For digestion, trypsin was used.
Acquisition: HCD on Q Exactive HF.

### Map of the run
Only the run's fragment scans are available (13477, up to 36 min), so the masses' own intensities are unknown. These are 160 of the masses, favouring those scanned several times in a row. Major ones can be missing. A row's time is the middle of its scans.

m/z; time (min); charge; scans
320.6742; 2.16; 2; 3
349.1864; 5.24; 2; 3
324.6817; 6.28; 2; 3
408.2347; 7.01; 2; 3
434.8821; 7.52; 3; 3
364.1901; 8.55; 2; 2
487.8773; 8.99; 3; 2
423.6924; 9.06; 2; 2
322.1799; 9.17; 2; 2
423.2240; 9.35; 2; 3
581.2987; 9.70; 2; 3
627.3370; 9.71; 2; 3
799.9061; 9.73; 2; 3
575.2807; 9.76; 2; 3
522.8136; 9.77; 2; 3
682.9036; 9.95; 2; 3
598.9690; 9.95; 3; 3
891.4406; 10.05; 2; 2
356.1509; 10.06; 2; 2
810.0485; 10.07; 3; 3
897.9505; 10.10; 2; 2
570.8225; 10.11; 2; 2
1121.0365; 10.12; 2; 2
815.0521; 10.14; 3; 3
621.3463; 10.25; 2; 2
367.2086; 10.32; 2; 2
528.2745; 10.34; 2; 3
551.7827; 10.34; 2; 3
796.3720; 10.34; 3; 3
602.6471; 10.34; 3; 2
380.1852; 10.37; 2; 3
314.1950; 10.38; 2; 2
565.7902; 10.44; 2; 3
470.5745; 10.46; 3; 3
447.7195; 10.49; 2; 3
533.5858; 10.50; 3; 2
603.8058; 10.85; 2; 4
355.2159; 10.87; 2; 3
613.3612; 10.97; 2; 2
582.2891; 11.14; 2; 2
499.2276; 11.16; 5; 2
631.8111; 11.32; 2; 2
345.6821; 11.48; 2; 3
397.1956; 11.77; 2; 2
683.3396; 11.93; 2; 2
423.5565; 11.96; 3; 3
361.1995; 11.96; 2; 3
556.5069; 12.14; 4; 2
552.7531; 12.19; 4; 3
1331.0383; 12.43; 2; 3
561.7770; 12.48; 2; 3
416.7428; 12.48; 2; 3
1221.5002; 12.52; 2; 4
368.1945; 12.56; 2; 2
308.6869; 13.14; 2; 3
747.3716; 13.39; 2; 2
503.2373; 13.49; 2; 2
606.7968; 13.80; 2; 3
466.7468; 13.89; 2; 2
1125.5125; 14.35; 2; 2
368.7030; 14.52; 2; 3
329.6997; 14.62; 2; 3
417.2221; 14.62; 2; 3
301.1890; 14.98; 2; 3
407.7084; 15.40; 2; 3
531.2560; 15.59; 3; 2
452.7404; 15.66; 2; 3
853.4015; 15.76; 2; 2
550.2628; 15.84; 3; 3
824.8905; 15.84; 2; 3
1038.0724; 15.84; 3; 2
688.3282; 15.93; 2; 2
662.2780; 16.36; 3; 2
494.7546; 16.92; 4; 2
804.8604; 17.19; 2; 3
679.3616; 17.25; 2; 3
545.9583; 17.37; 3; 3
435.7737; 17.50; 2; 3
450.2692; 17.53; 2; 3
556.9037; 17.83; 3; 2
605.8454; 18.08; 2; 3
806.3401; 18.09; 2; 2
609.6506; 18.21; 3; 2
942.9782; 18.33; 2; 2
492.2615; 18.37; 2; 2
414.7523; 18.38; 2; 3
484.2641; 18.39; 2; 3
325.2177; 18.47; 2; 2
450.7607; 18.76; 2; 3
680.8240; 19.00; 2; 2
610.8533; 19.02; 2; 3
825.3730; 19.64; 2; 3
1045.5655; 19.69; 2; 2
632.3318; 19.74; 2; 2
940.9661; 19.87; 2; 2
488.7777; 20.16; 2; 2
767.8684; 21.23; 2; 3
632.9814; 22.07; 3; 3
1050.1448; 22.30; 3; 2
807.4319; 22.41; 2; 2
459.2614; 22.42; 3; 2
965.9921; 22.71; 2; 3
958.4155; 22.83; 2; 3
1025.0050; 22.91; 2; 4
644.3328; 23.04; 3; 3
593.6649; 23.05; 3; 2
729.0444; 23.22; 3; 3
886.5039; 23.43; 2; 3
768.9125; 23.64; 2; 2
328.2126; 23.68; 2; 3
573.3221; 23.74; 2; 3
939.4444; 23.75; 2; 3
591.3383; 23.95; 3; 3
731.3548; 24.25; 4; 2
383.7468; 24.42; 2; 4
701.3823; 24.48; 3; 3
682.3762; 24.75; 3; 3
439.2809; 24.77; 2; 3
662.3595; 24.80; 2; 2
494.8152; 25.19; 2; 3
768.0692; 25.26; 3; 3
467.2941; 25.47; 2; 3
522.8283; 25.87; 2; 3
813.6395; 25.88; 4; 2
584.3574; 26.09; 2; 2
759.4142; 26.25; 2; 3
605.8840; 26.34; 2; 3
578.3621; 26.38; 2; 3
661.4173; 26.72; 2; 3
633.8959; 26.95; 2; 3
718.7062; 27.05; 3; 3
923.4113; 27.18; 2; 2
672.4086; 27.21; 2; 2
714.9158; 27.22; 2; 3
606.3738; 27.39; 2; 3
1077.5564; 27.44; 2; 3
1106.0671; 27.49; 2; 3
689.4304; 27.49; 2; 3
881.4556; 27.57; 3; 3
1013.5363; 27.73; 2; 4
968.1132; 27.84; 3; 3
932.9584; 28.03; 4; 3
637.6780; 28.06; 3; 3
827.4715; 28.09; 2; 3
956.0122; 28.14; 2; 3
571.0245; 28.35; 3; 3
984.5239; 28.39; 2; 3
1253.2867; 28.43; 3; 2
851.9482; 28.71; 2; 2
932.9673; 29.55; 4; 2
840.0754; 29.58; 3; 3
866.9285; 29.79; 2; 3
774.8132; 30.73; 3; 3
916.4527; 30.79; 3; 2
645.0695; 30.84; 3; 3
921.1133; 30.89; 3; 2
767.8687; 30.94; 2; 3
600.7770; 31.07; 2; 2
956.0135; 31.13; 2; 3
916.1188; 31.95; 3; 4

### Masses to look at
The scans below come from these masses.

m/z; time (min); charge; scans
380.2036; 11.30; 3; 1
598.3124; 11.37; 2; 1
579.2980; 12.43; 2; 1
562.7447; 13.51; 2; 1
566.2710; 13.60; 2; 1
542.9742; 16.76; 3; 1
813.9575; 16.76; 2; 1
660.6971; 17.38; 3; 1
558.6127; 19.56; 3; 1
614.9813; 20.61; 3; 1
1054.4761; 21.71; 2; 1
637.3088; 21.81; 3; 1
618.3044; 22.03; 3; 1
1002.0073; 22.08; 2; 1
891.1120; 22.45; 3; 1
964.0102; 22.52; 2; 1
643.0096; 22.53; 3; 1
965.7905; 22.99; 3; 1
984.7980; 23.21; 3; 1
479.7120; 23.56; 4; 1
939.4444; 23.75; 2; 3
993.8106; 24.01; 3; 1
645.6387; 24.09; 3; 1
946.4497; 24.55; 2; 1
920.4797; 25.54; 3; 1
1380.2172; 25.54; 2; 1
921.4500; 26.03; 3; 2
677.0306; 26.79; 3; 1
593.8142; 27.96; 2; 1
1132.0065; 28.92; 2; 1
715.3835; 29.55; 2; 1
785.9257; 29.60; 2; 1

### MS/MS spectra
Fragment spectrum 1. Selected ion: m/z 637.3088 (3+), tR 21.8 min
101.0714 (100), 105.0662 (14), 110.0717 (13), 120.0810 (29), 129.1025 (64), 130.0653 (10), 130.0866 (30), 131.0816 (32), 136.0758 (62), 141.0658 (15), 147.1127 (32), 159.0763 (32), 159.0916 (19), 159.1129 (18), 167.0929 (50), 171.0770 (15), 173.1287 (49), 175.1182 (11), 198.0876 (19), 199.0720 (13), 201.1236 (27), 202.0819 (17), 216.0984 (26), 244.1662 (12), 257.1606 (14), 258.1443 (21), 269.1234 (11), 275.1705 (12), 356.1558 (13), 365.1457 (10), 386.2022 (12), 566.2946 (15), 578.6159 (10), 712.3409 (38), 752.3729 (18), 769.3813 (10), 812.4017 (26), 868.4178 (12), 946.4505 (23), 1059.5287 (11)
What each peak is: 101.0714 -> imm(Q), 129.1025 -> y1-H2O+, 136.0758 -> imm(Y), 173.1287 -> int SI-CO, 712.3409 -> y10++, 131.0816 -> a2+, 147.1127 -> y1+, 159.0763 -> b2+, 130.0866 -> y1-NH3+, 201.1236 -> int SI, 216.0984 -> int SQ, 812.4017 -> y12++, 946.4505 -> y6+, 258.1443 -> y2-NH3+, 198.0876 -> int SQ-H2O, 159.0916 -> imm(W), 752.3729 -> y5+, 202.0819 -> int SN, 141.0658 -> b2-H2O+, 566.2946 -> y4+, 257.1606 -> y2-H2O+, 356.1558 -> b4-H2O+, 110.0717 -> imm(H), 275.1705 -> y2+, 386.2022 -> y3-NH3+, 269.1234 -> b3-H2O+, 1059.5287 -> y7+, 365.1457 -> int SNY
Best hit: ASQSISNYLH[Carbamidomethyl]WYQQK
How sure: very likely, 90%

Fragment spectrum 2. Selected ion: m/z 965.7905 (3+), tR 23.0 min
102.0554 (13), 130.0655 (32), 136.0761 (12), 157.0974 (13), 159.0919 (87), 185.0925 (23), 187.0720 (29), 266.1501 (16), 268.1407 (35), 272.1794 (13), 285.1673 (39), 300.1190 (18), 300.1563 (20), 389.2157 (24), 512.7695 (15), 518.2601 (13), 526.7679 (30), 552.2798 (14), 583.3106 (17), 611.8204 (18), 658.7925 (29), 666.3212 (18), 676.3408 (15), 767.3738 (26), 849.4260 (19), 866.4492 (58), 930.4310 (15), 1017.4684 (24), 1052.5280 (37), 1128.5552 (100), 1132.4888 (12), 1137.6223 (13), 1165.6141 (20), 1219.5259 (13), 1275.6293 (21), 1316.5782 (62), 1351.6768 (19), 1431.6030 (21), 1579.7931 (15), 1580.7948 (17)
What each peak is: 159.0919 -> imm(W), 1316.5782 -> y11+, 866.4492 -> b8+, 285.1673 -> b2+, 1052.5280 -> b9+, 268.1407 -> b2-NH3+, 526.7679 -> b9++, 658.7925 -> y11++, 187.0720 -> int GE, 767.3738 -> y6+, 1017.4684 -> y8+, 389.2157 -> y3+, 185.0925 -> int PS, 1431.6030 -> y12+, 300.1563 -> int GLE, 1165.6141 -> b10+, 849.4260 -> b8-NH3+, 1351.6768 -> b12+, 300.1190 -> int DPS, 666.3212 -> y5+, 611.8204 -> b11++, 583.3106 -> b10++, 1580.7948 -> b14+ iso1, 1579.7931 -> b14+, 676.3408 -> b12++, 930.4310 -> y7+, 552.2798 -> y4+, 1219.5259 -> y10+, 518.2601 -> b9-NH3++, 1137.6223 -> a10+, 102.0554 -> imm(E), 157.0974 -> int PS-CO, 1132.4888 -> y9+, 136.0761 -> imm(Y)
Best hit: QRPGQGLEWIGEIDPSDSYTNYNQK
How sure: near certain, 99%

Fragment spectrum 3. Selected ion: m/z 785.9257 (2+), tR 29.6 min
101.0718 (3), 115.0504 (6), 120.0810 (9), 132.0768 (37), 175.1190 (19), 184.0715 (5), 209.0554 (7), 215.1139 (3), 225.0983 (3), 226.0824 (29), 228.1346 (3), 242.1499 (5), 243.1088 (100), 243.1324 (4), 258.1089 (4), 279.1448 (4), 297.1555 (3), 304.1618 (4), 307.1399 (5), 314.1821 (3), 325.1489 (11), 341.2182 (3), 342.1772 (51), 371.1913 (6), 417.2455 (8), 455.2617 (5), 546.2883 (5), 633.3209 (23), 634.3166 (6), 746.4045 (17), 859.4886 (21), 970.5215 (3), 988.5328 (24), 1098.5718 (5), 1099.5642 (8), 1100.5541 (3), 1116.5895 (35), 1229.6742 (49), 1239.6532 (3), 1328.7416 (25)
What each peak is: 243.1088 -> b2+, 342.1772 -> b3+, 1229.6742 -> y10+, 1116.5895 -> y9+, 226.0824 -> b2-NH3+, 1328.7416 -> y11+, 988.5328 -> y8+, 633.3209 -> y5+, 859.4886 -> y7+, 175.1190 -> y1+, 746.4045 -> y6+, 325.1489 -> b3-NH3+, 1099.5642 -> y9-NH3+, 417.2455 -> y3+, 371.1913 -> int LQE, 455.2617 -> b4+, 242.1499 -> int LQ, 546.2883 -> y4+, 1098.5718 -> y9-H2O+, 243.1324 -> int EL, 304.1618 -> y2+, 258.1089 -> int QE, 341.2182 -> int QVL, 225.0983 -> b2-H2O+, 228.1346 -> int QV, 215.1139 -> a2+, 101.0718 -> imm(Q), 970.5215 -> y8-H2O+, 314.1821 -> a3+
Best hit: NQVLQELISELER
How sure: near certain, 99%

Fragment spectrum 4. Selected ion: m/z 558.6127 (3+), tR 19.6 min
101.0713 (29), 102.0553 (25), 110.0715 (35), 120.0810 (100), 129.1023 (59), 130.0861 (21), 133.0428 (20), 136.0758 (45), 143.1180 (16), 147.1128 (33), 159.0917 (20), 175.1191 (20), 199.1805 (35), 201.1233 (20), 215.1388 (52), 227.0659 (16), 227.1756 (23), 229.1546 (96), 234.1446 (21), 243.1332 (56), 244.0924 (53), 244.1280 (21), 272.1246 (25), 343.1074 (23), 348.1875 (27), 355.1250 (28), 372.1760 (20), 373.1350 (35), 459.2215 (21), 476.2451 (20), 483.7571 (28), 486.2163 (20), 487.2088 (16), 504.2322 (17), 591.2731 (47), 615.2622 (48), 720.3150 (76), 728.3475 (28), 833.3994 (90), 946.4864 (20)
What each peak is: 833.3994 -> y7+, 720.3150 -> y6+, 129.1023 -> y1-H2O+, 243.1332 -> b2+, 244.0924 -> int DQ, 215.1388 -> a2+, 615.2622 -> b5+, 591.2731 -> y5+, 199.1805 -> int II-CO, 373.1350 -> int EDQ, 147.1128 -> y1+, 101.0713 -> imm(Q), 355.1250 -> int EDQ-H2O, 728.3475 -> b6+, 348.1875 -> y3+, 102.0553 -> imm(E), 227.1756 -> int II, 459.2215 -> y4-NH3+, 130.0861 -> y1-NH3+, 234.1446 -> y2+, 946.4864 -> y8+, 476.2451 -> y4+, 486.2163 -> int EDQI, 372.1760 -> b3+
Best hit: LEEDQIILEDQNSK
How sure: near certain, 99%

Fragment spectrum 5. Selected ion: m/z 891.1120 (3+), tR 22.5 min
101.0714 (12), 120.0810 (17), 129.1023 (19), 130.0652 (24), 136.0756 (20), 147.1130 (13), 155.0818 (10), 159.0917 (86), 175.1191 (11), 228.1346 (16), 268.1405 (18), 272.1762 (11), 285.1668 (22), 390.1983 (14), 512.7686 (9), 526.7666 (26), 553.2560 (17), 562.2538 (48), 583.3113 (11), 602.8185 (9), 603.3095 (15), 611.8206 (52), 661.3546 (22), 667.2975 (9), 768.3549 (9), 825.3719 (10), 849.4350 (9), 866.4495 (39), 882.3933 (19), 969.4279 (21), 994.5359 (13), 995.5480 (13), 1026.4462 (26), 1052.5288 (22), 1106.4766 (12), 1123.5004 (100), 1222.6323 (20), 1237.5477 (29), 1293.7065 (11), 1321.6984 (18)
What each peak is: 1123.5004 -> y11+, 159.0917 -> imm(W), 611.8206 -> b11++, 562.2538 -> y11++, 866.4495 -> b8+, 1237.5477 -> y12+, 1026.4462 -> y10+, 526.7666 -> b9++, 285.1668 -> b2+, 1052.5288 -> b9+, 661.3546 -> b12++, 969.4279 -> y9+, 136.0756 -> imm(Y), 1222.6323 -> b11+, 882.3933 -> y8+, 129.1023 -> y1-H2O+, 268.1405 -> b2-NH3+, 1321.6984 -> b12+, 553.2560 -> y4+, 228.1346 -> int IN, 603.3095 -> b11-NH3++, 390.1983 -> y3+, 147.1130 -> y1+, 1106.4766 -> y11-NH3+, 101.0714 -> a1+, 1293.7065 -> a12+, 583.3113 -> b10++, 825.3719 -> y7+, 155.0818 -> int PG, 768.3549 -> y6+, 602.8185 -> b11-H2O++, 667.2975 -> y5+
Best hit: QRPGQGLEWIGVINPGSGGTNYNEK
How sure: near certain, 99%

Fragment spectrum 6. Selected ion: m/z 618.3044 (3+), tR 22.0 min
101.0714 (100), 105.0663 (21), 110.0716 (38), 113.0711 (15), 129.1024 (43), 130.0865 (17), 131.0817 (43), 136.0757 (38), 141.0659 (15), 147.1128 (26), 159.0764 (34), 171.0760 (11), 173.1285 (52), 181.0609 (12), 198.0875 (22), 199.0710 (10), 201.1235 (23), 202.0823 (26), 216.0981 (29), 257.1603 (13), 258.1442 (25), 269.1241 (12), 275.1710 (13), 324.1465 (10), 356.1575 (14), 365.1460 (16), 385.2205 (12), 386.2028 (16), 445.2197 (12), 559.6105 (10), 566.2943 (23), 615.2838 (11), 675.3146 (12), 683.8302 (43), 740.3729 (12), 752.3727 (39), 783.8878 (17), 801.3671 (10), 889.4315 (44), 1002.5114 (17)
Against scan 1, this peptide measures about 57.01 Da lighter. Recurring here: scan 1's b2+, y1+, y2+, y4+ and y5+. Moved by the same mass, divided by the ion's charge: that scan's y6+ to 889.4315, y7+ to 1002.5114, y10++ to 683.8302, y12++ to 783.8878.
What each peak is: 101.0714 -> imm(Q), 173.1285 -> int SI-CO, 889.4315 -> y6+, 129.1024 -> y1-H2O+, 683.8302 -> y10++, 131.0817 -> a2+, 752.3727 -> y5+, 110.0716 -> imm(H), 136.0757 -> imm(Y), 159.0764 -> b2+, 216.0981 -> int SQ, 202.0823 -> int SN, 147.1128 -> y1+, 258.1442 -> y2-NH3+, 566.2943 -> y4+, 201.1235 -> int SI, 198.0875 -> int SQ-H2O, 1002.5114 -> y7+, 783.8878 -> y12++, 130.0865 -> y1-NH3+, 365.1460 -> int SNY, 386.2028 -> y3-NH3+, 141.0659 -> b2-H2O+, 356.1575 -> b4-H2O+, 275.1710 -> y2+, 257.1603 -> y2-H2O+, 269.1241 -> b3-H2O+, 445.2197 -> y6++, 740.3729 -> y11++, 385.2205 -> y3-H2O+, 675.3146 -> y10-NH3++, 324.1465 -> int HW
Best hit: ASQSISNYLHWYQQK
How sure: near certain, 99%

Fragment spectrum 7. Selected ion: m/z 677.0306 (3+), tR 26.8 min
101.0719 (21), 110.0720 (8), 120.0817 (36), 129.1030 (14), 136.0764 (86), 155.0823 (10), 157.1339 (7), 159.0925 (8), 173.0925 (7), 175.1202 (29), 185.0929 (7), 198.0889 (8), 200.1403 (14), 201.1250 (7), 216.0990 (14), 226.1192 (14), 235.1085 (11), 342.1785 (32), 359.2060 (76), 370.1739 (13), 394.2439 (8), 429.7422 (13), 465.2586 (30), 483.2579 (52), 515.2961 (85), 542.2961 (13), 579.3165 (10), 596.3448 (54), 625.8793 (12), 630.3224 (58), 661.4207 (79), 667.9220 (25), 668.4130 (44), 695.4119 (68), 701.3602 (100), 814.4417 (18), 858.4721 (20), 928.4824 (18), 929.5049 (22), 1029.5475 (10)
What each peak is: 701.3602 -> y7+, 136.0764 -> imm(Y), 515.2961 -> y5+, 359.2060 -> y3+, 695.4119 -> b6+, 630.3224 -> y6+, 596.3448 -> b5+, 483.2579 -> b4+, 342.1785 -> a3+, 175.1202 -> y1+, 929.5049 -> b8+, 101.0719 -> imm(Q), 858.4721 -> b7+, 814.4417 -> y8+, 928.4824 -> y9+, 226.1192 -> int PQ, 216.0990 -> int TN, 370.1739 -> b3+, 235.1085 -> int YA, 155.0823 -> int AT-H2O, 579.3165 -> b5-NH3+, 1029.5475 -> y10+, 198.0889 -> int TN-H2O, 173.0925 -> int AT, 185.0929 -> int PS
Best hit: [Carbamidomethyl]-SPQLLVYAATNLADGVPSR
How sure: toss-up, 60%

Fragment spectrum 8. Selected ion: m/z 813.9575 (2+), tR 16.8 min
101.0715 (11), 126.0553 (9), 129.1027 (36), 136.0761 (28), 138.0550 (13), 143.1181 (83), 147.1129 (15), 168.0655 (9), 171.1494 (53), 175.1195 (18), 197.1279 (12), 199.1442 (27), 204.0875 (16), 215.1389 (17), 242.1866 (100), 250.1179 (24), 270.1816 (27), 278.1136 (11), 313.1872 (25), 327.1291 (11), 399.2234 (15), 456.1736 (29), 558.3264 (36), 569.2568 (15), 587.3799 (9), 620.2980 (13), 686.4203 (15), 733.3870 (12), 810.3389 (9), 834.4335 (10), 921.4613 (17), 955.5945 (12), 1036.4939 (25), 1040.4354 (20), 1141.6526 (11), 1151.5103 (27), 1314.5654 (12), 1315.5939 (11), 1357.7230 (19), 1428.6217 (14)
What each peak is: 242.1866 -> a2+, 143.1181 -> a1+, 558.3264 -> y6+, 129.1027 -> y1-H2O+, 270.1816 -> b2+, 1357.7230 -> y14+, 147.1129 -> y1+, 399.2234 -> b3+, 686.4203 -> y7+, 955.5945 -> y10+, 1141.6526 -> y12+
Best hit: [Carbamidomethyl]-LVESGEGLVKPGGSLK
How sure: long shot, 35%

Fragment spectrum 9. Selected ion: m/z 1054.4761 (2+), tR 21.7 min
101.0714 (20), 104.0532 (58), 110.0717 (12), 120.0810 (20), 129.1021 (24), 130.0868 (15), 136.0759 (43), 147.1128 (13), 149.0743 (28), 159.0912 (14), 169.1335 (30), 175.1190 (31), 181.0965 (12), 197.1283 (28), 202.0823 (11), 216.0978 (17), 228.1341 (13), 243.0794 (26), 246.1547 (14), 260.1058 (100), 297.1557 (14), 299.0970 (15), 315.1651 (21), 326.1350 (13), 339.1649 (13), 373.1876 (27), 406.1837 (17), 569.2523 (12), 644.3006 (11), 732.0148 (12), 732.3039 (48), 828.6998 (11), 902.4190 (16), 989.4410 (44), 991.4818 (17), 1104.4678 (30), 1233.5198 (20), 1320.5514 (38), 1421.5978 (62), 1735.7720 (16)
What each peak is: 260.1058 -> b2+, 1421.5978 -> y12+, 104.0532 -> imm(M), 732.3039 -> y5+, 989.4410 -> y8+, 136.0759 -> imm(Y), 1320.5514 -> y11+, 175.1190 -> y1+, 1104.4678 -> y9+, 373.1876 -> b3+, 243.0794 -> b2-NH3+, 315.1651 -> int LNS, 101.0714 -> imm(Q), 1233.5198 -> y10+, 406.1837 -> y3+, 902.4190 -> y7+, 1735.7720 -> y15+, 297.1557 -> int LNS-H2O, 246.1547 -> y2+, 228.1341 -> int LN, 569.2523 -> y4+, 202.0823 -> int NS
Best hit: MQLNSLTSEDSAVYYC[Carbamidomethyl]AR
How sure: near certain, 99%

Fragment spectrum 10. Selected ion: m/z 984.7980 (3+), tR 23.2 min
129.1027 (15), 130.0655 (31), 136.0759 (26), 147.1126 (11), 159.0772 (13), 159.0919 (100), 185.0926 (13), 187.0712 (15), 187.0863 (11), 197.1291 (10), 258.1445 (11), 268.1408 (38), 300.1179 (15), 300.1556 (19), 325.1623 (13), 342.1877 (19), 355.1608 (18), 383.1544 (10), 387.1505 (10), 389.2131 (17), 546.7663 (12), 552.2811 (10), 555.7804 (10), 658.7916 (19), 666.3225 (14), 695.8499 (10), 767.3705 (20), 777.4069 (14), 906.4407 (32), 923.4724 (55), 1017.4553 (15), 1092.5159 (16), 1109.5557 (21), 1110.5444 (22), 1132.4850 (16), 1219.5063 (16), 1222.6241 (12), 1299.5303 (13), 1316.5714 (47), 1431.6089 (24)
Against scan 2, the neutral mass is about 57.02 Da heavier. The peaks in common include that scan's y5+, y6+, y8+, y9+, y10+, y11+, y11++ and y12+. Shifted by that mass: that scan's b2+ to 342.1877, b8+ to 923.4724, b9+ to 1109.5557, b10+ to 1222.6241.
What each peak is: 159.0919 -> imm(W), 923.4724 -> b8+, 1316.5714 -> y11+, 906.4407 -> b8-NH3+, 136.0759 -> imm(Y), 1431.6089 -> y12+, 1109.5557 -> b9+, 767.3705 -> y6+, 342.1877 -> b2+, 300.1556 -> int GLE, 658.7916 -> y11++, 389.2131 -> y3+, 1219.5063 -> y10+, 1132.4850 -> y9+, 1092.5159 -> b9-NH3+, 129.1027 -> y1-H2O+, 187.0712 -> int GE, 1017.4553 -> y8+, 300.1179 -> int DPS, 777.4069 -> b7-NH3+, 666.3225 -> y5+, 1299.5303 -> y11-NH3+, 185.0926 -> int PS, 159.0772 -> int GE-CO, 325.1623 -> b2-NH3+, 1222.6241 -> b10+, 546.7663 -> b9-NH3++, 147.1126 -> y1+, 258.1445 -> y2-NH3+, 552.2811 -> y4+, 695.8499 -> b12-H2O++, 387.1505 -> int PSDS
Best hit: [Carbamidomethyl]-QRPGQGLEWIGEIDPSDSYTNYNQK
How sure: toss-up, 60%

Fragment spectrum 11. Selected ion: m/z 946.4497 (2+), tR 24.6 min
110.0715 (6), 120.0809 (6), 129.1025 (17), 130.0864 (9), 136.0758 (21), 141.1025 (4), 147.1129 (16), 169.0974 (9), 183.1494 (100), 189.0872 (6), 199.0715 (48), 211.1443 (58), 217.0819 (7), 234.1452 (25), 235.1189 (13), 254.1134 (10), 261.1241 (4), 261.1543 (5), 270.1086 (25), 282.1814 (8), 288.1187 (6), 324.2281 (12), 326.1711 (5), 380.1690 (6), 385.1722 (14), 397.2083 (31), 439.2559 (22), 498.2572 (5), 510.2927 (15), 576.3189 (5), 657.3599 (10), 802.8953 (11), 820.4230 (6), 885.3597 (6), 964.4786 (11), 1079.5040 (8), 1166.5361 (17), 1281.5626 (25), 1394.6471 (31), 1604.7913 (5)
What each peak is: none
Best hit: unidentified

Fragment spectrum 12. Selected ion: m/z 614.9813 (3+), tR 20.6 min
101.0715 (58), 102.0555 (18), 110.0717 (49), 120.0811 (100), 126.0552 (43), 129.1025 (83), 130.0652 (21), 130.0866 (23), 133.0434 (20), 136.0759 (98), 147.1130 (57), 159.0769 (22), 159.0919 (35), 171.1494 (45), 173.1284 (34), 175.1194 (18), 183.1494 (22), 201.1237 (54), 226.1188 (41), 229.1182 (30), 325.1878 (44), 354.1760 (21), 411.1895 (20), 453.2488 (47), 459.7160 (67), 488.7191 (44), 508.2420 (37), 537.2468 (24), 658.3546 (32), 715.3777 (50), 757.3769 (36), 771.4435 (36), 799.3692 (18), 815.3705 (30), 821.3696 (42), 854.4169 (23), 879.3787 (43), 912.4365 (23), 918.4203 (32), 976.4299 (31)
What each peak is: 136.0759 -> imm(Y), 129.1025 -> y1-H2O+, 459.7160 -> y8++, 101.0715 -> a1+, 147.1130 -> y1+, 715.3777 -> b6+, 453.2488 -> b4+, 325.1878 -> int PQV, 821.3696 -> y7+, 226.1188 -> b2+, 508.2420 -> y9++, 757.3769 -> y7-CH4SO+, 918.4203 -> y8+, 130.0866 -> y1-NH3+, 354.1760 -> b3+, 411.1895 -> y7++, 102.0555 -> imm(E)
Best hit: [Carbamidomethyl]-APQVYVLPPPAEEM[Oxidation]TK
How sure: likely, 65%

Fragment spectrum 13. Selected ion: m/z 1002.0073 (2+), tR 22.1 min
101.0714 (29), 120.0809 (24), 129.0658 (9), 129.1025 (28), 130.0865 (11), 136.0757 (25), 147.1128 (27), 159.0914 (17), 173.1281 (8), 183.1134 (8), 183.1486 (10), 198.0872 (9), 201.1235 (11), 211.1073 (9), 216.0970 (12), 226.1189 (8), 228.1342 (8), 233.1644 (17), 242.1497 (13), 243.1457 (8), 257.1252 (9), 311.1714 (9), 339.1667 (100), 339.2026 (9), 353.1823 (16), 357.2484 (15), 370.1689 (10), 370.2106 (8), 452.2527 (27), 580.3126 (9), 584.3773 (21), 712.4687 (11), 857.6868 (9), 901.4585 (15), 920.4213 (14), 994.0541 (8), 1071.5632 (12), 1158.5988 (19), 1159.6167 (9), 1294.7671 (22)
What each peak is: 129.1025 -> y1-H2O+, 147.1128 -> y1+, 120.0809 -> imm(F), 1158.5988 -> y11+, 233.1644 -> a2+, 357.2484 -> y3+, 901.4585 -> y8+, 1071.5632 -> y10+, 130.0865 -> y1-NH3+, 243.1457 -> b2-H2O+
Best hit: IFNNGADLSGITEENAPLK
How sure: very likely, 90%

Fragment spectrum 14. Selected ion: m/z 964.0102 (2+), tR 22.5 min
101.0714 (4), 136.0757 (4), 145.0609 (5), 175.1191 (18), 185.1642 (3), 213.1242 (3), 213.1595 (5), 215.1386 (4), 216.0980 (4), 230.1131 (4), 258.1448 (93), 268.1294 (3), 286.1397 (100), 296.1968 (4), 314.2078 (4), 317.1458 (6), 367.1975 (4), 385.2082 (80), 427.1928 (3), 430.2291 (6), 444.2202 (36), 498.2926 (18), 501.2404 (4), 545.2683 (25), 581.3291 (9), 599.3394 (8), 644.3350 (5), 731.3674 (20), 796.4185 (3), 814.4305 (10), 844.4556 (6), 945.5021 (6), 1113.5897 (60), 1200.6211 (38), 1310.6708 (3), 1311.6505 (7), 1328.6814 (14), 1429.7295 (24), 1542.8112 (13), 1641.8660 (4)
What each peak is: 286.1397 -> b3+, 258.1448 -> a3+, 385.2082 -> b4+, 1113.5897 -> y11+, 1200.6211 -> y12+, 444.2202 -> y4+, 545.2683 -> y5+, 1429.7295 -> y14+, 731.3674 -> y7+, 175.1191 -> y1+, 498.2926 -> b5+, 1328.6814 -> y13+, 1542.8112 -> y15+, 814.4305 -> b8+, 581.3291 -> b6-H2O+, 599.3394 -> b6+, 1311.6505 -> y13-NH3+, 844.4556 -> y8+, 945.5021 -> y9+, 430.2291 -> int LTQS, 317.1458 -> int TQS, 644.3350 -> y6+, 213.1595 -> int IV, 145.0609 -> a2+, 215.1386 -> int LT, 216.0980 -> int QS, 314.2078 -> int VLT, 101.0714 -> imm(Q), 367.1975 -> b4-H2O+, 230.1131 -> int TQ, 296.1968 -> int VLT-H2O, 427.1928 -> y4-NH3+, 185.1642 -> int IV-CO, 1310.6708 -> y13-H2O+, 268.1294 -> b3-H2O+, 796.4185 -> b8-H2O+
Best hit: GDIVLTQSPATLSVTPGDR
How sure: near certain, 99%

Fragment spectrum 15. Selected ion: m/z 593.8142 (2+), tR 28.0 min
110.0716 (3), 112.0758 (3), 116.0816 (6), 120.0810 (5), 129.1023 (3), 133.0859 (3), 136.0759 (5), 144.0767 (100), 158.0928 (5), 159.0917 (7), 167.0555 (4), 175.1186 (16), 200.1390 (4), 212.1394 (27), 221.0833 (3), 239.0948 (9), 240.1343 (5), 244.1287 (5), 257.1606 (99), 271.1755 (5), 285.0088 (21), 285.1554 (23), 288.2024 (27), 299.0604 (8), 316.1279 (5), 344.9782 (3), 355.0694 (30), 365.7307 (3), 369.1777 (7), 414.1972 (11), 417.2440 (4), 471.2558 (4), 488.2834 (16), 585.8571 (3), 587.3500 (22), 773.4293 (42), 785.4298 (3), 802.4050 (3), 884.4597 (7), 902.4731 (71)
What each peak is: 144.0767 -> a2+, 257.1606 -> a3+, 902.4731 -> y7+, 773.4293 -> y6+, 288.2024 -> y2+, 285.1554 -> b3+, 587.3500 -> y5+, 175.1186 -> y1+, 488.2834 -> y4+, 414.1972 -> b4+, 884.4597 -> y7-H2O+, 159.0917 -> imm(W), 271.1755 -> y2-NH3+, 316.1279 -> int EW, 158.0928 -> y1-NH3+, 471.2558 -> y4-NH3+, 417.2440 -> y3+
Best hit: NGLEWVAEIR
How sure: near certain, 99%

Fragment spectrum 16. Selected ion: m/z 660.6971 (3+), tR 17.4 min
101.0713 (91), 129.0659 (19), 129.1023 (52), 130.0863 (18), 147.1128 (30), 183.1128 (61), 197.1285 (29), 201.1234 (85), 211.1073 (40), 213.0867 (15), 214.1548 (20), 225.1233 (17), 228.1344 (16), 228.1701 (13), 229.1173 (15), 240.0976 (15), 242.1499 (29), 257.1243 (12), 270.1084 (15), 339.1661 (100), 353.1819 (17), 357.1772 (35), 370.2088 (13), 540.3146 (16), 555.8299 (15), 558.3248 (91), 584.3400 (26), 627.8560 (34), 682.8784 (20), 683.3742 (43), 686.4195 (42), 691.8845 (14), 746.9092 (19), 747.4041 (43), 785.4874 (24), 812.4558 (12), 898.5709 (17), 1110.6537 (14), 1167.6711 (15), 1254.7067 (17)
What each peak is: 339.1661 -> b3-H2O+, 558.3248 -> y6+, 101.0713 -> imm(Q), 201.1234 -> a2+, 129.1023 -> y1-H2O+, 683.3742 -> y14-NH3++, 747.4041 -> y15-NH3++, 686.4195 -> y7+, 211.1073 -> b2-H2O+, 357.1772 -> b3+, 627.8560 -> y13++, 147.1128 -> y1+, 242.1499 -> int QL, 584.3400 -> y12++, 785.4874 -> y8+, 682.8784 -> y14-H2O++, 214.1548 -> int QL-CO, 129.0659 -> int GA, 746.9092 -> y15-H2O++, 130.0863 -> y1-NH3+, 1254.7067 -> y13+, 898.5709 -> y9+, 228.1344 -> int VQ, 540.3146 -> y6-H2O+, 213.0867 -> int PD, 229.1173 -> b2+, 1167.6711 -> y12+, 270.1084 -> int GPD, 555.8299 -> y11++, 691.8845 -> y14++, 1110.6537 -> y11+, 228.1701 -> y2-H2O+, 370.2088 -> int QLQ, 257.1243 -> int QQ, 812.4558 -> y16++
Best hit: EVQLQQSGPDLVKPGASVK
How sure: likely, 75%

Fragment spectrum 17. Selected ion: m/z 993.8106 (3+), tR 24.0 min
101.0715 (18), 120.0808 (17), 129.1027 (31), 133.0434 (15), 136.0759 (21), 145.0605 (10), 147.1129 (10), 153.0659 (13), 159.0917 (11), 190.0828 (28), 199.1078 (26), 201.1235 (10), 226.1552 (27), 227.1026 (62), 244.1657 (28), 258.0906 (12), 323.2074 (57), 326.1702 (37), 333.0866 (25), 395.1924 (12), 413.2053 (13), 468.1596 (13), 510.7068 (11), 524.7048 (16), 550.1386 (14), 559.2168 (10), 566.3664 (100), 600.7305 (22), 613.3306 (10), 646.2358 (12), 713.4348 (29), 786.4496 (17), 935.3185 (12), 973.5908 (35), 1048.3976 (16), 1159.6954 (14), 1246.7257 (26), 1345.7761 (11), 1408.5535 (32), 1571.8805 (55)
What each peak is: 566.3664 -> y5+, 227.1026 -> int PE, 323.2074 -> int PPK, 1571.8805 -> y14+, 326.1702 -> int VPE, 973.5908 -> y8+, 1408.5535 -> b11+, 129.1027 -> y1-H2O+, 713.4348 -> y6+, 244.1657 -> y2+, 226.1552 -> y2-H2O+, 199.1078 -> int PE-CO, 1246.7257 -> y11+, 333.0866 -> b2+, 786.4496 -> y14++, 120.0808 -> imm(F), 524.7048 -> b8++, 1048.3976 -> b8+, 133.0434 -> imm(C(cam)), 1159.6954 -> y10+, 550.1386 -> b4+, 413.2053 -> int PEVS, 468.1596 -> b7++, 258.0906 -> int PC[Carbamidomethyl], 935.3185 -> b7+, 646.2358 -> b10-H2O++, 1345.7761 -> y12+, 147.1129 -> y1+, 201.1235 -> int TV, 145.0605 -> a1+
Best hit: [Carbamidomethyl]-DC[Carbamidomethyl]GC[Carbamidomethyl]KPC[Carbamidomethyl]IC[Carbamidomethyl]TVPEVSSVFIFPPKPK
How sure: likely, 80%
Next best: D[Carbamidomethyl]C[Carbamidomethyl]GC[Carbamidomethyl]KPC[Carbamidomethyl]IC[Carbamidomethyl]TVPEVSSVFIFPPKPK (long shot, 10%)
Too few site-determining ions to place the modification firmly.

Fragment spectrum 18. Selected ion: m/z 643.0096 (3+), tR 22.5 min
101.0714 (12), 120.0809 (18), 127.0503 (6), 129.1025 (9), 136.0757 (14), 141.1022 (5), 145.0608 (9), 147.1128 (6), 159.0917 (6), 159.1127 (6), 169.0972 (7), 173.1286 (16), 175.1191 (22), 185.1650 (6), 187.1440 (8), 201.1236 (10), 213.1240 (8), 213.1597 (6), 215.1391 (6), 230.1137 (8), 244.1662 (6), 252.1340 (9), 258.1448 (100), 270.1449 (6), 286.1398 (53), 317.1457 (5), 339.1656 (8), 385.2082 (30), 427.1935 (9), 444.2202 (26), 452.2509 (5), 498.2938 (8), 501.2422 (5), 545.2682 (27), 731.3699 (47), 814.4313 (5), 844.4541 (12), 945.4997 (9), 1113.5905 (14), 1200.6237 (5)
The same neutral mass as scan 14, in a different charge state and at about the same time. Shared peaks include that scan's y1+, y4+, y5+, y7+, y8+, y9+, y11+ and y12+.
What each peak is: 258.1448 -> a3+, 286.1398 -> b3+, 731.3699 -> y7+, 385.2082 -> b4+, 545.2682 -> y5+, 444.2202 -> y4+, 175.1191 -> y1+, 173.1286 -> int LS-CO, 1113.5905 -> y11+, 101.0714 -> imm(Q), 844.4541 -> y8+, 201.1236 -> int LS, 252.1340 -> int PAT-H2O, 945.4997 -> y9+, 427.1935 -> y4-NH3+, 145.0608 -> a2+, 230.1137 -> int TQ, 187.1440 -> int LT-CO, 498.2938 -> b5+, 169.0972 -> int PA, 185.1650 -> int IV-CO, 270.1449 -> int PAT, 213.1597 -> int IV, 215.1391 -> int LT, 814.4313 -> b8+, 1200.6237 -> y12+, 317.1457 -> int TQS, 141.1022 -> int PA-CO
Best hit: GDIVLTQSPATLSVTPGDR
How sure: near certain, 99%

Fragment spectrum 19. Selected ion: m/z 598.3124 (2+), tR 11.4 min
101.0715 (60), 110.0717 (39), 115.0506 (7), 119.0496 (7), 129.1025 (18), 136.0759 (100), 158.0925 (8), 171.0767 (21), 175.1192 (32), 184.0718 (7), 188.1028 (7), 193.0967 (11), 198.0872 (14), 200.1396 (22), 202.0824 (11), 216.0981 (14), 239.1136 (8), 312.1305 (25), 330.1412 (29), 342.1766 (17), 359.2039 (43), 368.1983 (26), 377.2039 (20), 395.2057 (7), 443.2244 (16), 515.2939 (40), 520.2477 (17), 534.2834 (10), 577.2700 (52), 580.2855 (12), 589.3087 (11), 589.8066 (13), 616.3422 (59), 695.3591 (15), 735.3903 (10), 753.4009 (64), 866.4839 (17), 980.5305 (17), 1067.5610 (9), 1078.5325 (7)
What each peak is: 753.4009 -> y7+, 101.0715 -> a1+, 616.3422 -> y6+, 359.2039 -> y3+, 515.2939 -> y5+, 110.0717 -> imm(H), 175.1192 -> y1+, 330.1412 -> b3+, 368.1983 -> y7-H2O++, 312.1305 -> b3-H2O+, 377.2039 -> y7++, 342.1766 -> y3-NH3+, 866.4839 -> y8+, 980.5305 -> y9+, 443.2244 -> b4+, 216.0981 -> b2+, 198.0872 -> b2-H2O+, 589.8066 -> p-H2O++ iso1, 580.2855 -> b5+, 202.0824 -> int SN, 589.3087 -> p-H2O++, 534.2834 -> y10++, 735.3903 -> y7-H2O+, 1067.5610 -> y10+, 239.1136 -> int HT, 158.0925 -> y1-NH3+, 395.2057 -> int HTGV, 184.0718 -> int SN-H2O, 188.1028 -> a2+
Best hit: [Carbamidomethyl]-ASNLHTGVPSR
How sure: very likely, 90%

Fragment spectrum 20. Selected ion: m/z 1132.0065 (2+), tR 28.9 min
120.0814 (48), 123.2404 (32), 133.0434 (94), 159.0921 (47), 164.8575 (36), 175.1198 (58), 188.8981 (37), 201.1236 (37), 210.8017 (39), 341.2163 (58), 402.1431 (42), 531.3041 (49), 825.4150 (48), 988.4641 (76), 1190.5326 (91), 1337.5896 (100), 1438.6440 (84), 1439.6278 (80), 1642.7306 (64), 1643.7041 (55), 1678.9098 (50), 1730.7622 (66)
What each peak is: 1337.5896 -> y10+, 133.0434 -> imm(C(cam)), 1190.5326 -> y9+, 1438.6440 -> y11+, 988.4641 -> y7+, 1642.7306 -> y13+, 175.1198 -> y1+, 531.3041 -> y4+, 825.4150 -> y6+, 120.0814 -> imm(F), 159.0921 -> imm(W), 201.1236 -> b2+
Best hit: LSC[Carbamidomethyl]TASGFTFSDYYMAWVR via the M+1 peak
How sure: near certain, 99%

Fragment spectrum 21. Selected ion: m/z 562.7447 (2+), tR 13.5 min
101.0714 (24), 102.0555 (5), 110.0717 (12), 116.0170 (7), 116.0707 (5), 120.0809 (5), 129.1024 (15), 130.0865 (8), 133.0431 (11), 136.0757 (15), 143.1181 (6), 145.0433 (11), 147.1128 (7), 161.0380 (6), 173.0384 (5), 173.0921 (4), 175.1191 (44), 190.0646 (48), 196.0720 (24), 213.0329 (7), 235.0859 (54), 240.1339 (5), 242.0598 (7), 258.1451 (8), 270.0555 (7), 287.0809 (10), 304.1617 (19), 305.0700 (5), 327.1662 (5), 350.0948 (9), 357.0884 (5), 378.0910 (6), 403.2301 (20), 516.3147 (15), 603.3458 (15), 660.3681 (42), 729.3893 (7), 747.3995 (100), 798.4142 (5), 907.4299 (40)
What each peak is: 747.3995 -> y7+, 190.0646 -> a1+, 175.1191 -> y1+, 660.3681 -> y6+, 907.4299 -> y8+, 403.2301 -> y3+, 304.1617 -> y2+, 516.3147 -> y4+, 603.3458 -> y5+, 133.0431 -> imm(C(cam)), 350.0948 -> a2+, 258.1451 -> int GSL, 729.3893 -> y7-H2O+, 378.0910 -> b2+, 240.1339 -> int GSL-H2O, 102.0555 -> imm(E)
Best hit: [Carbamidomethyl]-C[Carbamidomethyl]C[Carbamidomethyl]SGSLVER
How sure: very likely, 90%

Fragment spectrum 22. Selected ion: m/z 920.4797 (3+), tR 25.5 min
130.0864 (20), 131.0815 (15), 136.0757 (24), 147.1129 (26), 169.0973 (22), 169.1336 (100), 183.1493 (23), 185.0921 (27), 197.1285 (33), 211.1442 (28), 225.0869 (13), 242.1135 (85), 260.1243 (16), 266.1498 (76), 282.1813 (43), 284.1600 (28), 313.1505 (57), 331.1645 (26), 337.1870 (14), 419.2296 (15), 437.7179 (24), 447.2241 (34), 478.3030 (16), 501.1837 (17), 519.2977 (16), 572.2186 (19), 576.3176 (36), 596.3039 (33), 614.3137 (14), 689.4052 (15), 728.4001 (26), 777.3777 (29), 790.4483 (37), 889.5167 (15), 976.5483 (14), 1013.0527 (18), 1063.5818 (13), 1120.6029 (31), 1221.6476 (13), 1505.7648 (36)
What each peak is: 790.4483 -> y7+, 576.3176 -> y5+, 147.1129 -> y1+, 136.0757 -> imm(Y), 130.0864 -> y1-NH3+, 519.2977 -> y4+, 689.4052 -> y6+, 889.5167 -> y8+
Best hit: TPPSVYPLAPGSAAQTNSMVTLGC[Carbamidomethyl]LVK
How sure: very likely, 90%

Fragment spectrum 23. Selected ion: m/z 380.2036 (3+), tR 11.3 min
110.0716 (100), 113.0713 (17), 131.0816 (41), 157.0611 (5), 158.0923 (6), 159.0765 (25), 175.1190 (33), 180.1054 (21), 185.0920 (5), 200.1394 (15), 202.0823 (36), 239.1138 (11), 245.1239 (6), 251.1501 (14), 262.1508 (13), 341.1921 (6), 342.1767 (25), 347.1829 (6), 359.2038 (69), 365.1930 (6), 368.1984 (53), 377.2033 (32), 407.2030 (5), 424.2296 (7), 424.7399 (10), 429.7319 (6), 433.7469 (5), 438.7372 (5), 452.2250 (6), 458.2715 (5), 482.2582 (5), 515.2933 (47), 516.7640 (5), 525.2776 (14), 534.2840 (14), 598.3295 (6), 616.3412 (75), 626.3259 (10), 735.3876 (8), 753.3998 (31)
Compared with scan 19, this peptide measures about 57.02 Da lighter. The peaks in common include that scan's y1+, y3+, y5+, y6+, y7+, y7++ and y10++. Shifted by that mass: scan 19's b2+ to 159.0765.
What each peak is: 110.0716 -> imm(H), 616.3412 -> y6+, 359.2038 -> y3+, 515.2933 -> y5+, 131.0816 -> a2+, 202.0823 -> int SN, 175.1190 -> y1+, 377.2033 -> y7++, 753.3998 -> y7+, 159.0765 -> b2+, 342.1767 -> y3-NH3+, 180.1054 -> y3++, 525.2776 -> y10-H2O++, 251.1501 -> int LH, 534.2840 -> y10++, 262.1508 -> y2+, 239.1138 -> int HT, 424.7399 -> y8-H2O++, 735.3876 -> y7-H2O+, 245.1239 -> a3+, 365.1930 -> int NLH, 158.0923 -> y1-NH3+, 598.3295 -> y6-H2O+, 341.1921 -> y3-H2O+, 452.2250 -> int SNLH, 458.2715 -> y4+, 185.0920 -> int PS, 482.2582 -> y9-NH3++, 433.7469 -> y8++
Best hit: ASNLHTGVPSR
How sure: near certain, 99%

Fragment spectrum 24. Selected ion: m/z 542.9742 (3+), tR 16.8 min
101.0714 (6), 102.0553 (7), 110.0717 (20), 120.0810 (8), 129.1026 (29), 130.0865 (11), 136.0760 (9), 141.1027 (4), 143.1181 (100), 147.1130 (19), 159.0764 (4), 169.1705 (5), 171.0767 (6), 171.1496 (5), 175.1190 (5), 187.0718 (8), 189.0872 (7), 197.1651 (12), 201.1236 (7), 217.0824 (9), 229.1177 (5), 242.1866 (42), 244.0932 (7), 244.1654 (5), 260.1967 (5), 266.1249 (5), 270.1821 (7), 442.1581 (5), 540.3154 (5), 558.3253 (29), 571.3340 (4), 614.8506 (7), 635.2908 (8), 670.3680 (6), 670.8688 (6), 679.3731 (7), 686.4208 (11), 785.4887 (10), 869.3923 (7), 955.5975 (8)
What each peak is: 143.1181 -> a1+, 242.1866 -> a2+, 558.3253 -> y6+, 129.1026 -> y1-H2O+, 147.1130 -> y1+, 686.4208 -> y7+, 130.0865 -> y1-NH3+, 785.4887 -> y8+, 217.0824 -> int ES, 187.0718 -> int GE, 955.5975 -> y10+, 102.0553 -> imm(E), 189.0872 -> int ES-CO, 201.1236 -> int SL, 614.8506 -> y13++, 244.0932 -> int GEG, 679.3731 -> y14++, 270.1821 -> b2+, 670.8688 -> y14-H2O++ iso1, 670.3680 -> y14-H2O++, 260.1967 -> y2+, 540.3154 -> y6-H2O+, 229.1177 -> int VE, 159.0764 -> int GE-CO, 571.3340 -> y12++
Best hit: [Carbamidomethyl]-LVESGEGLVKPGGSLK
How sure: likely, 70%

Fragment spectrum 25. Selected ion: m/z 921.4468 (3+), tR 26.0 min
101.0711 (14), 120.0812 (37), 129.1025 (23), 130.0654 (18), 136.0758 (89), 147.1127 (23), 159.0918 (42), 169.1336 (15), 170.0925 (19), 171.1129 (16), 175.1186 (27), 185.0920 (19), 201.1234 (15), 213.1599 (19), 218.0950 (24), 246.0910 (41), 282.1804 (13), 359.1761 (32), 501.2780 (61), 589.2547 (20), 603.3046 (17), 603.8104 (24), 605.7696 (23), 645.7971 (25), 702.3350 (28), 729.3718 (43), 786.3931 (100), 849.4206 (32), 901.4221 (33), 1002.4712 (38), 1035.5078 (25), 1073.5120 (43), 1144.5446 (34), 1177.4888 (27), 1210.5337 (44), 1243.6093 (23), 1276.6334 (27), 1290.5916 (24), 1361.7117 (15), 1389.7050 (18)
What each peak is: 136.0758 -> imm(Y), 1210.5337 -> y11+, 159.0918 -> imm(W), 849.4206 -> b8+, 1276.6334 -> b12+, 1035.5078 -> b9+, 603.8104 -> b11++ iso1, 129.1025 -> y1-H2O+, 605.7696 -> y11++, 147.1127 -> y1+, 603.3046 -> b11++, 101.0711 -> imm(Q)
Best hit: [Gln->pyro-Glu]-QRPGQGLEWIGAIYPGNSDTSYNQK
How sure: very likely, 90%

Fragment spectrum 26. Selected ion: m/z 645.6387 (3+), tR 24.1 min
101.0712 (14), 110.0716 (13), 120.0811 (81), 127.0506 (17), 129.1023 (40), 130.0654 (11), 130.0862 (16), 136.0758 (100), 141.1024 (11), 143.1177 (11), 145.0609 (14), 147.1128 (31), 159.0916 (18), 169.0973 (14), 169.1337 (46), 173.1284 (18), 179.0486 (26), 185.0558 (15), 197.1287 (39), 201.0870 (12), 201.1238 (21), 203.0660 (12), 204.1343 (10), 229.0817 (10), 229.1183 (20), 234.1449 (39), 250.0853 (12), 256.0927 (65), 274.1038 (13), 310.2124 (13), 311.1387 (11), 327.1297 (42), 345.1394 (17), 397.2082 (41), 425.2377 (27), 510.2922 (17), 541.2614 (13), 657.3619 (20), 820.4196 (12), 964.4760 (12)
What each peak is: 136.0758 -> imm(Y), 120.0811 -> imm(F), 256.0927 -> b2-H2O+, 169.1337 -> int PV-CO, 327.1297 -> b3-H2O+, 397.2082 -> y3+, 129.1023 -> y1-H2O+, 197.1287 -> int PV, 234.1449 -> y2+, 147.1128 -> y1+, 425.2377 -> int PVLD, 201.1238 -> int LD-CO, 657.3619 -> y5+, 229.1183 -> int LD, 345.1394 -> b3+, 510.2922 -> y4+, 130.0862 -> y1-NH3+, 185.0558 -> int DS-H2O, 169.0973 -> int AP, 145.0609 -> a1+, 541.2614 -> b5+, 274.1038 -> b2+, 310.2124 -> int PVL, 820.4196 -> y6+, 203.0660 -> int DS, 964.4760 -> y8+, 141.1024 -> int AP-CO, 311.1387 -> int YF
Best hit: [Carbamidomethyl]-DTAPVLDSDGSYFIYSK
How sure: likely, 70%

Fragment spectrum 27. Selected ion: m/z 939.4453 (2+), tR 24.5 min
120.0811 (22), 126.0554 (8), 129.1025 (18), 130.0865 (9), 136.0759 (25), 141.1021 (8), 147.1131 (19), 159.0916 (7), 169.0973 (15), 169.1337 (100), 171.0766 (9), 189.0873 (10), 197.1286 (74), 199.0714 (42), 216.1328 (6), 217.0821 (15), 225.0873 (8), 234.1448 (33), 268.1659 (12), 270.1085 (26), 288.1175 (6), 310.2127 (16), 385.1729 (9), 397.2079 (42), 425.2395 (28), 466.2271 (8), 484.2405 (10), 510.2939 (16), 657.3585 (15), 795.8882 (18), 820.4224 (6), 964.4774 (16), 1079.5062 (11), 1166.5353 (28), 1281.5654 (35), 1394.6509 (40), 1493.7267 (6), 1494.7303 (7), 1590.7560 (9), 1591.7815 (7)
What each peak is: 169.1337 -> int PV-CO, 197.1286 -> int PV, 199.0714 -> b2-H2O+, 397.2079 -> y3+, 1394.6509 -> y12+, 1281.5654 -> y11+, 234.1448 -> y2+, 425.2395 -> int PVLD, 1166.5353 -> y10+, 270.1085 -> b3-H2O+, 136.0759 -> imm(Y), 120.0811 -> imm(F), 147.1131 -> y1+, 795.8882 -> y14++, 129.1025 -> y1-H2O+, 510.2939 -> y4+, 310.2127 -> int PVL, 964.4774 -> y8+, 217.0821 -> b2+, 657.3585 -> y5+, 169.0973 -> int AP, 268.1659 -> int APV, 1079.5062 -> y9+, 189.0873 -> a2+, 484.2405 -> b5+, 385.1729 -> b4+, 130.0865 -> y1-NH3+, 1590.7560 -> y14+, 141.1021 -> int AP-CO, 466.2271 -> b5-H2O+, 1494.7303 -> y13+ iso1, 288.1175 -> b3+, 820.4224 -> y6+, 216.1328 -> y2-H2O+, 1493.7267 -> y13+
Best hit: DTAPVLDSDGSYFIYSK
How sure: near certain, 99%

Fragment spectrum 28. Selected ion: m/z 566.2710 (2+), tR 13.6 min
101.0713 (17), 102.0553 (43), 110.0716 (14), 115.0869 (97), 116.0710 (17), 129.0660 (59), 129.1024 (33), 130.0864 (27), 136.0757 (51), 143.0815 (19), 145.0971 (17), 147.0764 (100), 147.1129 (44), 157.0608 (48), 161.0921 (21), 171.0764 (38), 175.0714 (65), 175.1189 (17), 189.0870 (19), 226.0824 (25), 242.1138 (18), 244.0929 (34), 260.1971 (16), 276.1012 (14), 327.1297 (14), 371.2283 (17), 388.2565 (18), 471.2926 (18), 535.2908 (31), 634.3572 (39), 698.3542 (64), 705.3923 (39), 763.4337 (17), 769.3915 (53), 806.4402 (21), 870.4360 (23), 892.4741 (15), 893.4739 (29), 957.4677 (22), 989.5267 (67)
What each peak is: 147.0764 -> a2+, 175.0714 -> b2+, 698.3542 -> y5+, 769.3915 -> y6+, 136.0757 -> imm(Y), 157.0608 -> b2-H2O+, 147.1129 -> y1+, 634.3572 -> y5-CH4SO+, 705.3923 -> y6-CH4SO+, 171.0764 -> int ST-H2O, 244.0929 -> b3-H2O+, 129.1024 -> y1-H2O+, 535.2908 -> y4+, 893.4739 -> y8-CH4SO+, 130.0864 -> y1-NH3+, 870.4360 -> y7+, 957.4677 -> y8+, 161.0921 -> int ST-CO, 806.4402 -> y7-CH4SO+, 189.0870 -> int ST, 471.2926 -> y4-CH4SO+, 388.2565 -> y3+, 101.0713 -> imm(Q), 371.2283 -> y3-NH3+, 260.1971 -> y2+, 276.1012 -> int M[Oxidation]Q
Best hit: SSSTAYM[Oxidation]QLK
How sure: near certain, 99%

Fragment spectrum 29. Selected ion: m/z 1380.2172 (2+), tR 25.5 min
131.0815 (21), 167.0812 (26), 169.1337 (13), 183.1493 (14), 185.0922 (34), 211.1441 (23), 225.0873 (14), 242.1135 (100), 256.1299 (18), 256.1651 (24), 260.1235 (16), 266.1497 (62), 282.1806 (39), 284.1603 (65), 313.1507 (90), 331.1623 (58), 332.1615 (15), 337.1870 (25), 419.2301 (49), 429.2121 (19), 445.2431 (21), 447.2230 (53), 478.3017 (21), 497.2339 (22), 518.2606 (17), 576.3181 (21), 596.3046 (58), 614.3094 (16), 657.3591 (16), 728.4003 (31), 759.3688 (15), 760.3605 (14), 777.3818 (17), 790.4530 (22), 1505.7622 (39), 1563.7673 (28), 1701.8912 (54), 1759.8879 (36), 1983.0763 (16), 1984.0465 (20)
What each peak is: 790.4530 -> y7+, 576.3181 -> y5+
Best hit: TPPSVYPLAPGSAAQTNSMVTLGC[Carbamidomethyl]LVK
How sure: toss-up, 60%
Next best: PSAVTESSDDTVSLLRSHRNLFLSK (long shot, 5%)
More than one peptide fits the precursor and some of the fragments.

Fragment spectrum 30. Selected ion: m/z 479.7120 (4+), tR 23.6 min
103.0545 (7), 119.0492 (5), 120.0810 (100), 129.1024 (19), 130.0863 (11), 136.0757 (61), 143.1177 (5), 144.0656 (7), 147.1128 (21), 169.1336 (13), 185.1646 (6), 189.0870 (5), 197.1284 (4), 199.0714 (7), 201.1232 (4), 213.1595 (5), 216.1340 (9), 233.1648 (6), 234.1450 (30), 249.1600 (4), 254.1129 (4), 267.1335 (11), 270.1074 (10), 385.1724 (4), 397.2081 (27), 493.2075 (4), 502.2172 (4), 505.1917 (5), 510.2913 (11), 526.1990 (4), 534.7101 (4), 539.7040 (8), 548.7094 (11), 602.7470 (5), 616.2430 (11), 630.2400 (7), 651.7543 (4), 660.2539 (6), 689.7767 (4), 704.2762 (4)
What each peak is: 120.0810 -> imm(F), 136.0757 -> imm(Y), 234.1450 -> y2+, 397.2081 -> y3+, 147.1128 -> y1+, 129.1024 -> y1-H2O+, 169.1336 -> int PV-CO, 130.0863 -> y1-NH3+, 510.2913 -> y4+, 270.1074 -> b3-H2O+, 216.1340 -> y2-H2O+, 199.0714 -> b2-H2O+, 660.2539 -> y11++, 185.1646 -> int VL-CO, 213.1595 -> int VL, 602.7470 -> y10++, 189.0870 -> a2+, 197.1284 -> int PV, 385.1724 -> b4+
Best hit: DTAPVLDSDGSYFIYSK, carrying a calcium ion in place of two protons (+37.947 Da) at an undetermined site
How sure: toss-up, 40%

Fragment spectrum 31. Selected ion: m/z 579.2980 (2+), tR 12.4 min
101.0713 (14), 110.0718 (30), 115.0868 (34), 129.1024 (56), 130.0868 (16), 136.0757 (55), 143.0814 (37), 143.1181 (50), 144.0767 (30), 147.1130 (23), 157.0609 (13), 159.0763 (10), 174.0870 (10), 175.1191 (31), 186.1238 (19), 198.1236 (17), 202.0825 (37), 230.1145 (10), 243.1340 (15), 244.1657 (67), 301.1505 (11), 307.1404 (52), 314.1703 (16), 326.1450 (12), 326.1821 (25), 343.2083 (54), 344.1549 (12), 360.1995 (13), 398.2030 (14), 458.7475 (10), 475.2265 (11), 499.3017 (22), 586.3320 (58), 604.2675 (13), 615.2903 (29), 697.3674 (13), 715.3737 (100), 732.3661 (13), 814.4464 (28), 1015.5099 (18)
What each peak is: 715.3737 -> y7+, 586.3320 -> y6+, 343.2083 -> y3+, 143.0814 -> b2+, 202.0825 -> int SN, 115.0868 -> a2+, 175.1191 -> y1+, 814.4464 -> y8+, 326.1821 -> y3-NH3+, 499.3017 -> y5+, 1015.5099 -> y10+, 697.3674 -> y7-H2O+, 344.1549 -> b4+, 326.1450 -> b4-H2O+, 301.1505 -> int SNV, 230.1145 -> b3+, 174.0870 -> int SN-CO, 159.0763 -> int AS
Best hit: AASNVESGVPAR
How sure: near certain, 99%

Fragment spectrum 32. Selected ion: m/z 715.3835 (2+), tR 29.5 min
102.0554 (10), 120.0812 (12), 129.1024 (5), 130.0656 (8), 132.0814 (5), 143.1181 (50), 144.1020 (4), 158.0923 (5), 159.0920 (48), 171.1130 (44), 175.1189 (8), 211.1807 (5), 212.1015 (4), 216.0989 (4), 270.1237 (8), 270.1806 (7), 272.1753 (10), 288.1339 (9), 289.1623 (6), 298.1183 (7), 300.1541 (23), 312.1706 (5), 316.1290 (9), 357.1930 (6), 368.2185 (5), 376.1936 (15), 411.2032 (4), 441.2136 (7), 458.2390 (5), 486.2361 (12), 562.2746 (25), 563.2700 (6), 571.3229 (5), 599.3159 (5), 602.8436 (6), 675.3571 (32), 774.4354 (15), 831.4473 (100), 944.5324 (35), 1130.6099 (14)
What each peak is: 831.4473 -> y8+, 143.1181 -> a2+, 159.0920 -> imm(W), 171.1130 -> b2+, 944.5324 -> y9+, 675.3571 -> y6+, 562.2746 -> y5+, 300.1541 -> b3+, 376.1936 -> y4+, 1130.6099 -> y10+, 486.2361 -> b4+, 102.0554 -> imm(E), 288.1339 -> int EW-CO, 316.1290 -> int EW, 270.1806 -> int LGV, 298.1183 -> int EW-H2O, 357.1930 -> int WLG, 458.2390 -> a4+, 571.3229 -> a5+, 599.3159 -> b5+
Best hit: GLEWLGVIWRGGS
How sure: near certain, 99%

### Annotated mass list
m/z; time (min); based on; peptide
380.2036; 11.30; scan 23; ASNLHTGVPSR
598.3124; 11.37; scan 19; [Carbamidomethyl]-ASNLHTGVPSR
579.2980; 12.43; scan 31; AASNVESGVPAR
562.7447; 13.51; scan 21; [Carbamidomethyl]-C[Carbamidomethyl]C[Carbamidomethyl]SGSLVER
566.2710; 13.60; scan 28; SSSTAYM[Oxidation]QLK
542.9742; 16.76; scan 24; [Carbamidomethyl]-LVESGEGLVKPGGSLK (uncertain)
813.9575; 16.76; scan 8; [Carbamidomethyl]-LVESGEGLVKPGGSLK (only a guess)
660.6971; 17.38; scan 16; EVQLQQSGPDLVKPGASVK (uncertain)
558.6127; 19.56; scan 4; LEEDQIILEDQNSK
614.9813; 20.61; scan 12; [Carbamidomethyl]-APQVYVLPPPAEEM[Oxidation]TK (uncertain)
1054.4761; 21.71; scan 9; MQLNSLTSEDSAVYYC[Carbamidomethyl]AR
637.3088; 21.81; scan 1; ASQSISNYLH[Carbamidomethyl]WYQQK
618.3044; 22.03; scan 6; ASQSISNYLHWYQQK
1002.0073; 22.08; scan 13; IFNNGADLSGITEENAPLK
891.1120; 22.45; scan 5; QRPGQGLEWIGVINPGSGGTNYNEK
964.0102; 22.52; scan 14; GDIVLTQSPATLSVTPGDR
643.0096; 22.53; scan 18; GDIVLTQSPATLSVTPGDR
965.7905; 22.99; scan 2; QRPGQGLEWIGEIDPSDSYTNYNQK
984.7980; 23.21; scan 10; [Carbamidomethyl]-QRPGQGLEWIGEIDPSDSYTNYNQK (uncertain)
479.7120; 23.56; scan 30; DTAPVLDSDGSYFIYSK, carrying a calcium ion in place of two protons (+37.947 Da) at an undetermined site (only a guess)
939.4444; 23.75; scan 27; DTAPVLDSDGSYFIYSK
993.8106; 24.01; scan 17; [Carbamidomethyl]-DC[Carbamidomethyl]GC[Carbamidomethyl]KPC[Carbamidomethyl]IC[Carbamidomethyl]TVPEVSSVFIFPPKPK (site uncertain)
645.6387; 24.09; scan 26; [Carbamidomethyl]-DTAPVLDSDGSYFIYSK (uncertain)
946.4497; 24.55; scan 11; unassigned
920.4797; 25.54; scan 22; TPPSVYPLAPGSAAQTNSMVTLGC[Carbamidomethyl]LVK
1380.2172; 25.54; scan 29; TPPSVYPLAPGSAAQTNSMVTLGC[Carbamidomethyl]LVK (uncertain)
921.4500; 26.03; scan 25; [Gln->pyro-Glu]-QRPGQGLEWIGAIYPGNSDTSYNQK
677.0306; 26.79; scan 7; [Carbamidomethyl]-SPQLLVYAATNLADGVPSR (uncertain)
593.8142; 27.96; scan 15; NGLEWVAEIR
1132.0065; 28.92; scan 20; LSC[Carbamidomethyl]TASGFTFSDYYMAWVR via the M+1 peak
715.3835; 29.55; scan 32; GLEWLGVIWRGGS
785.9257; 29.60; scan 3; NQVLQELISELER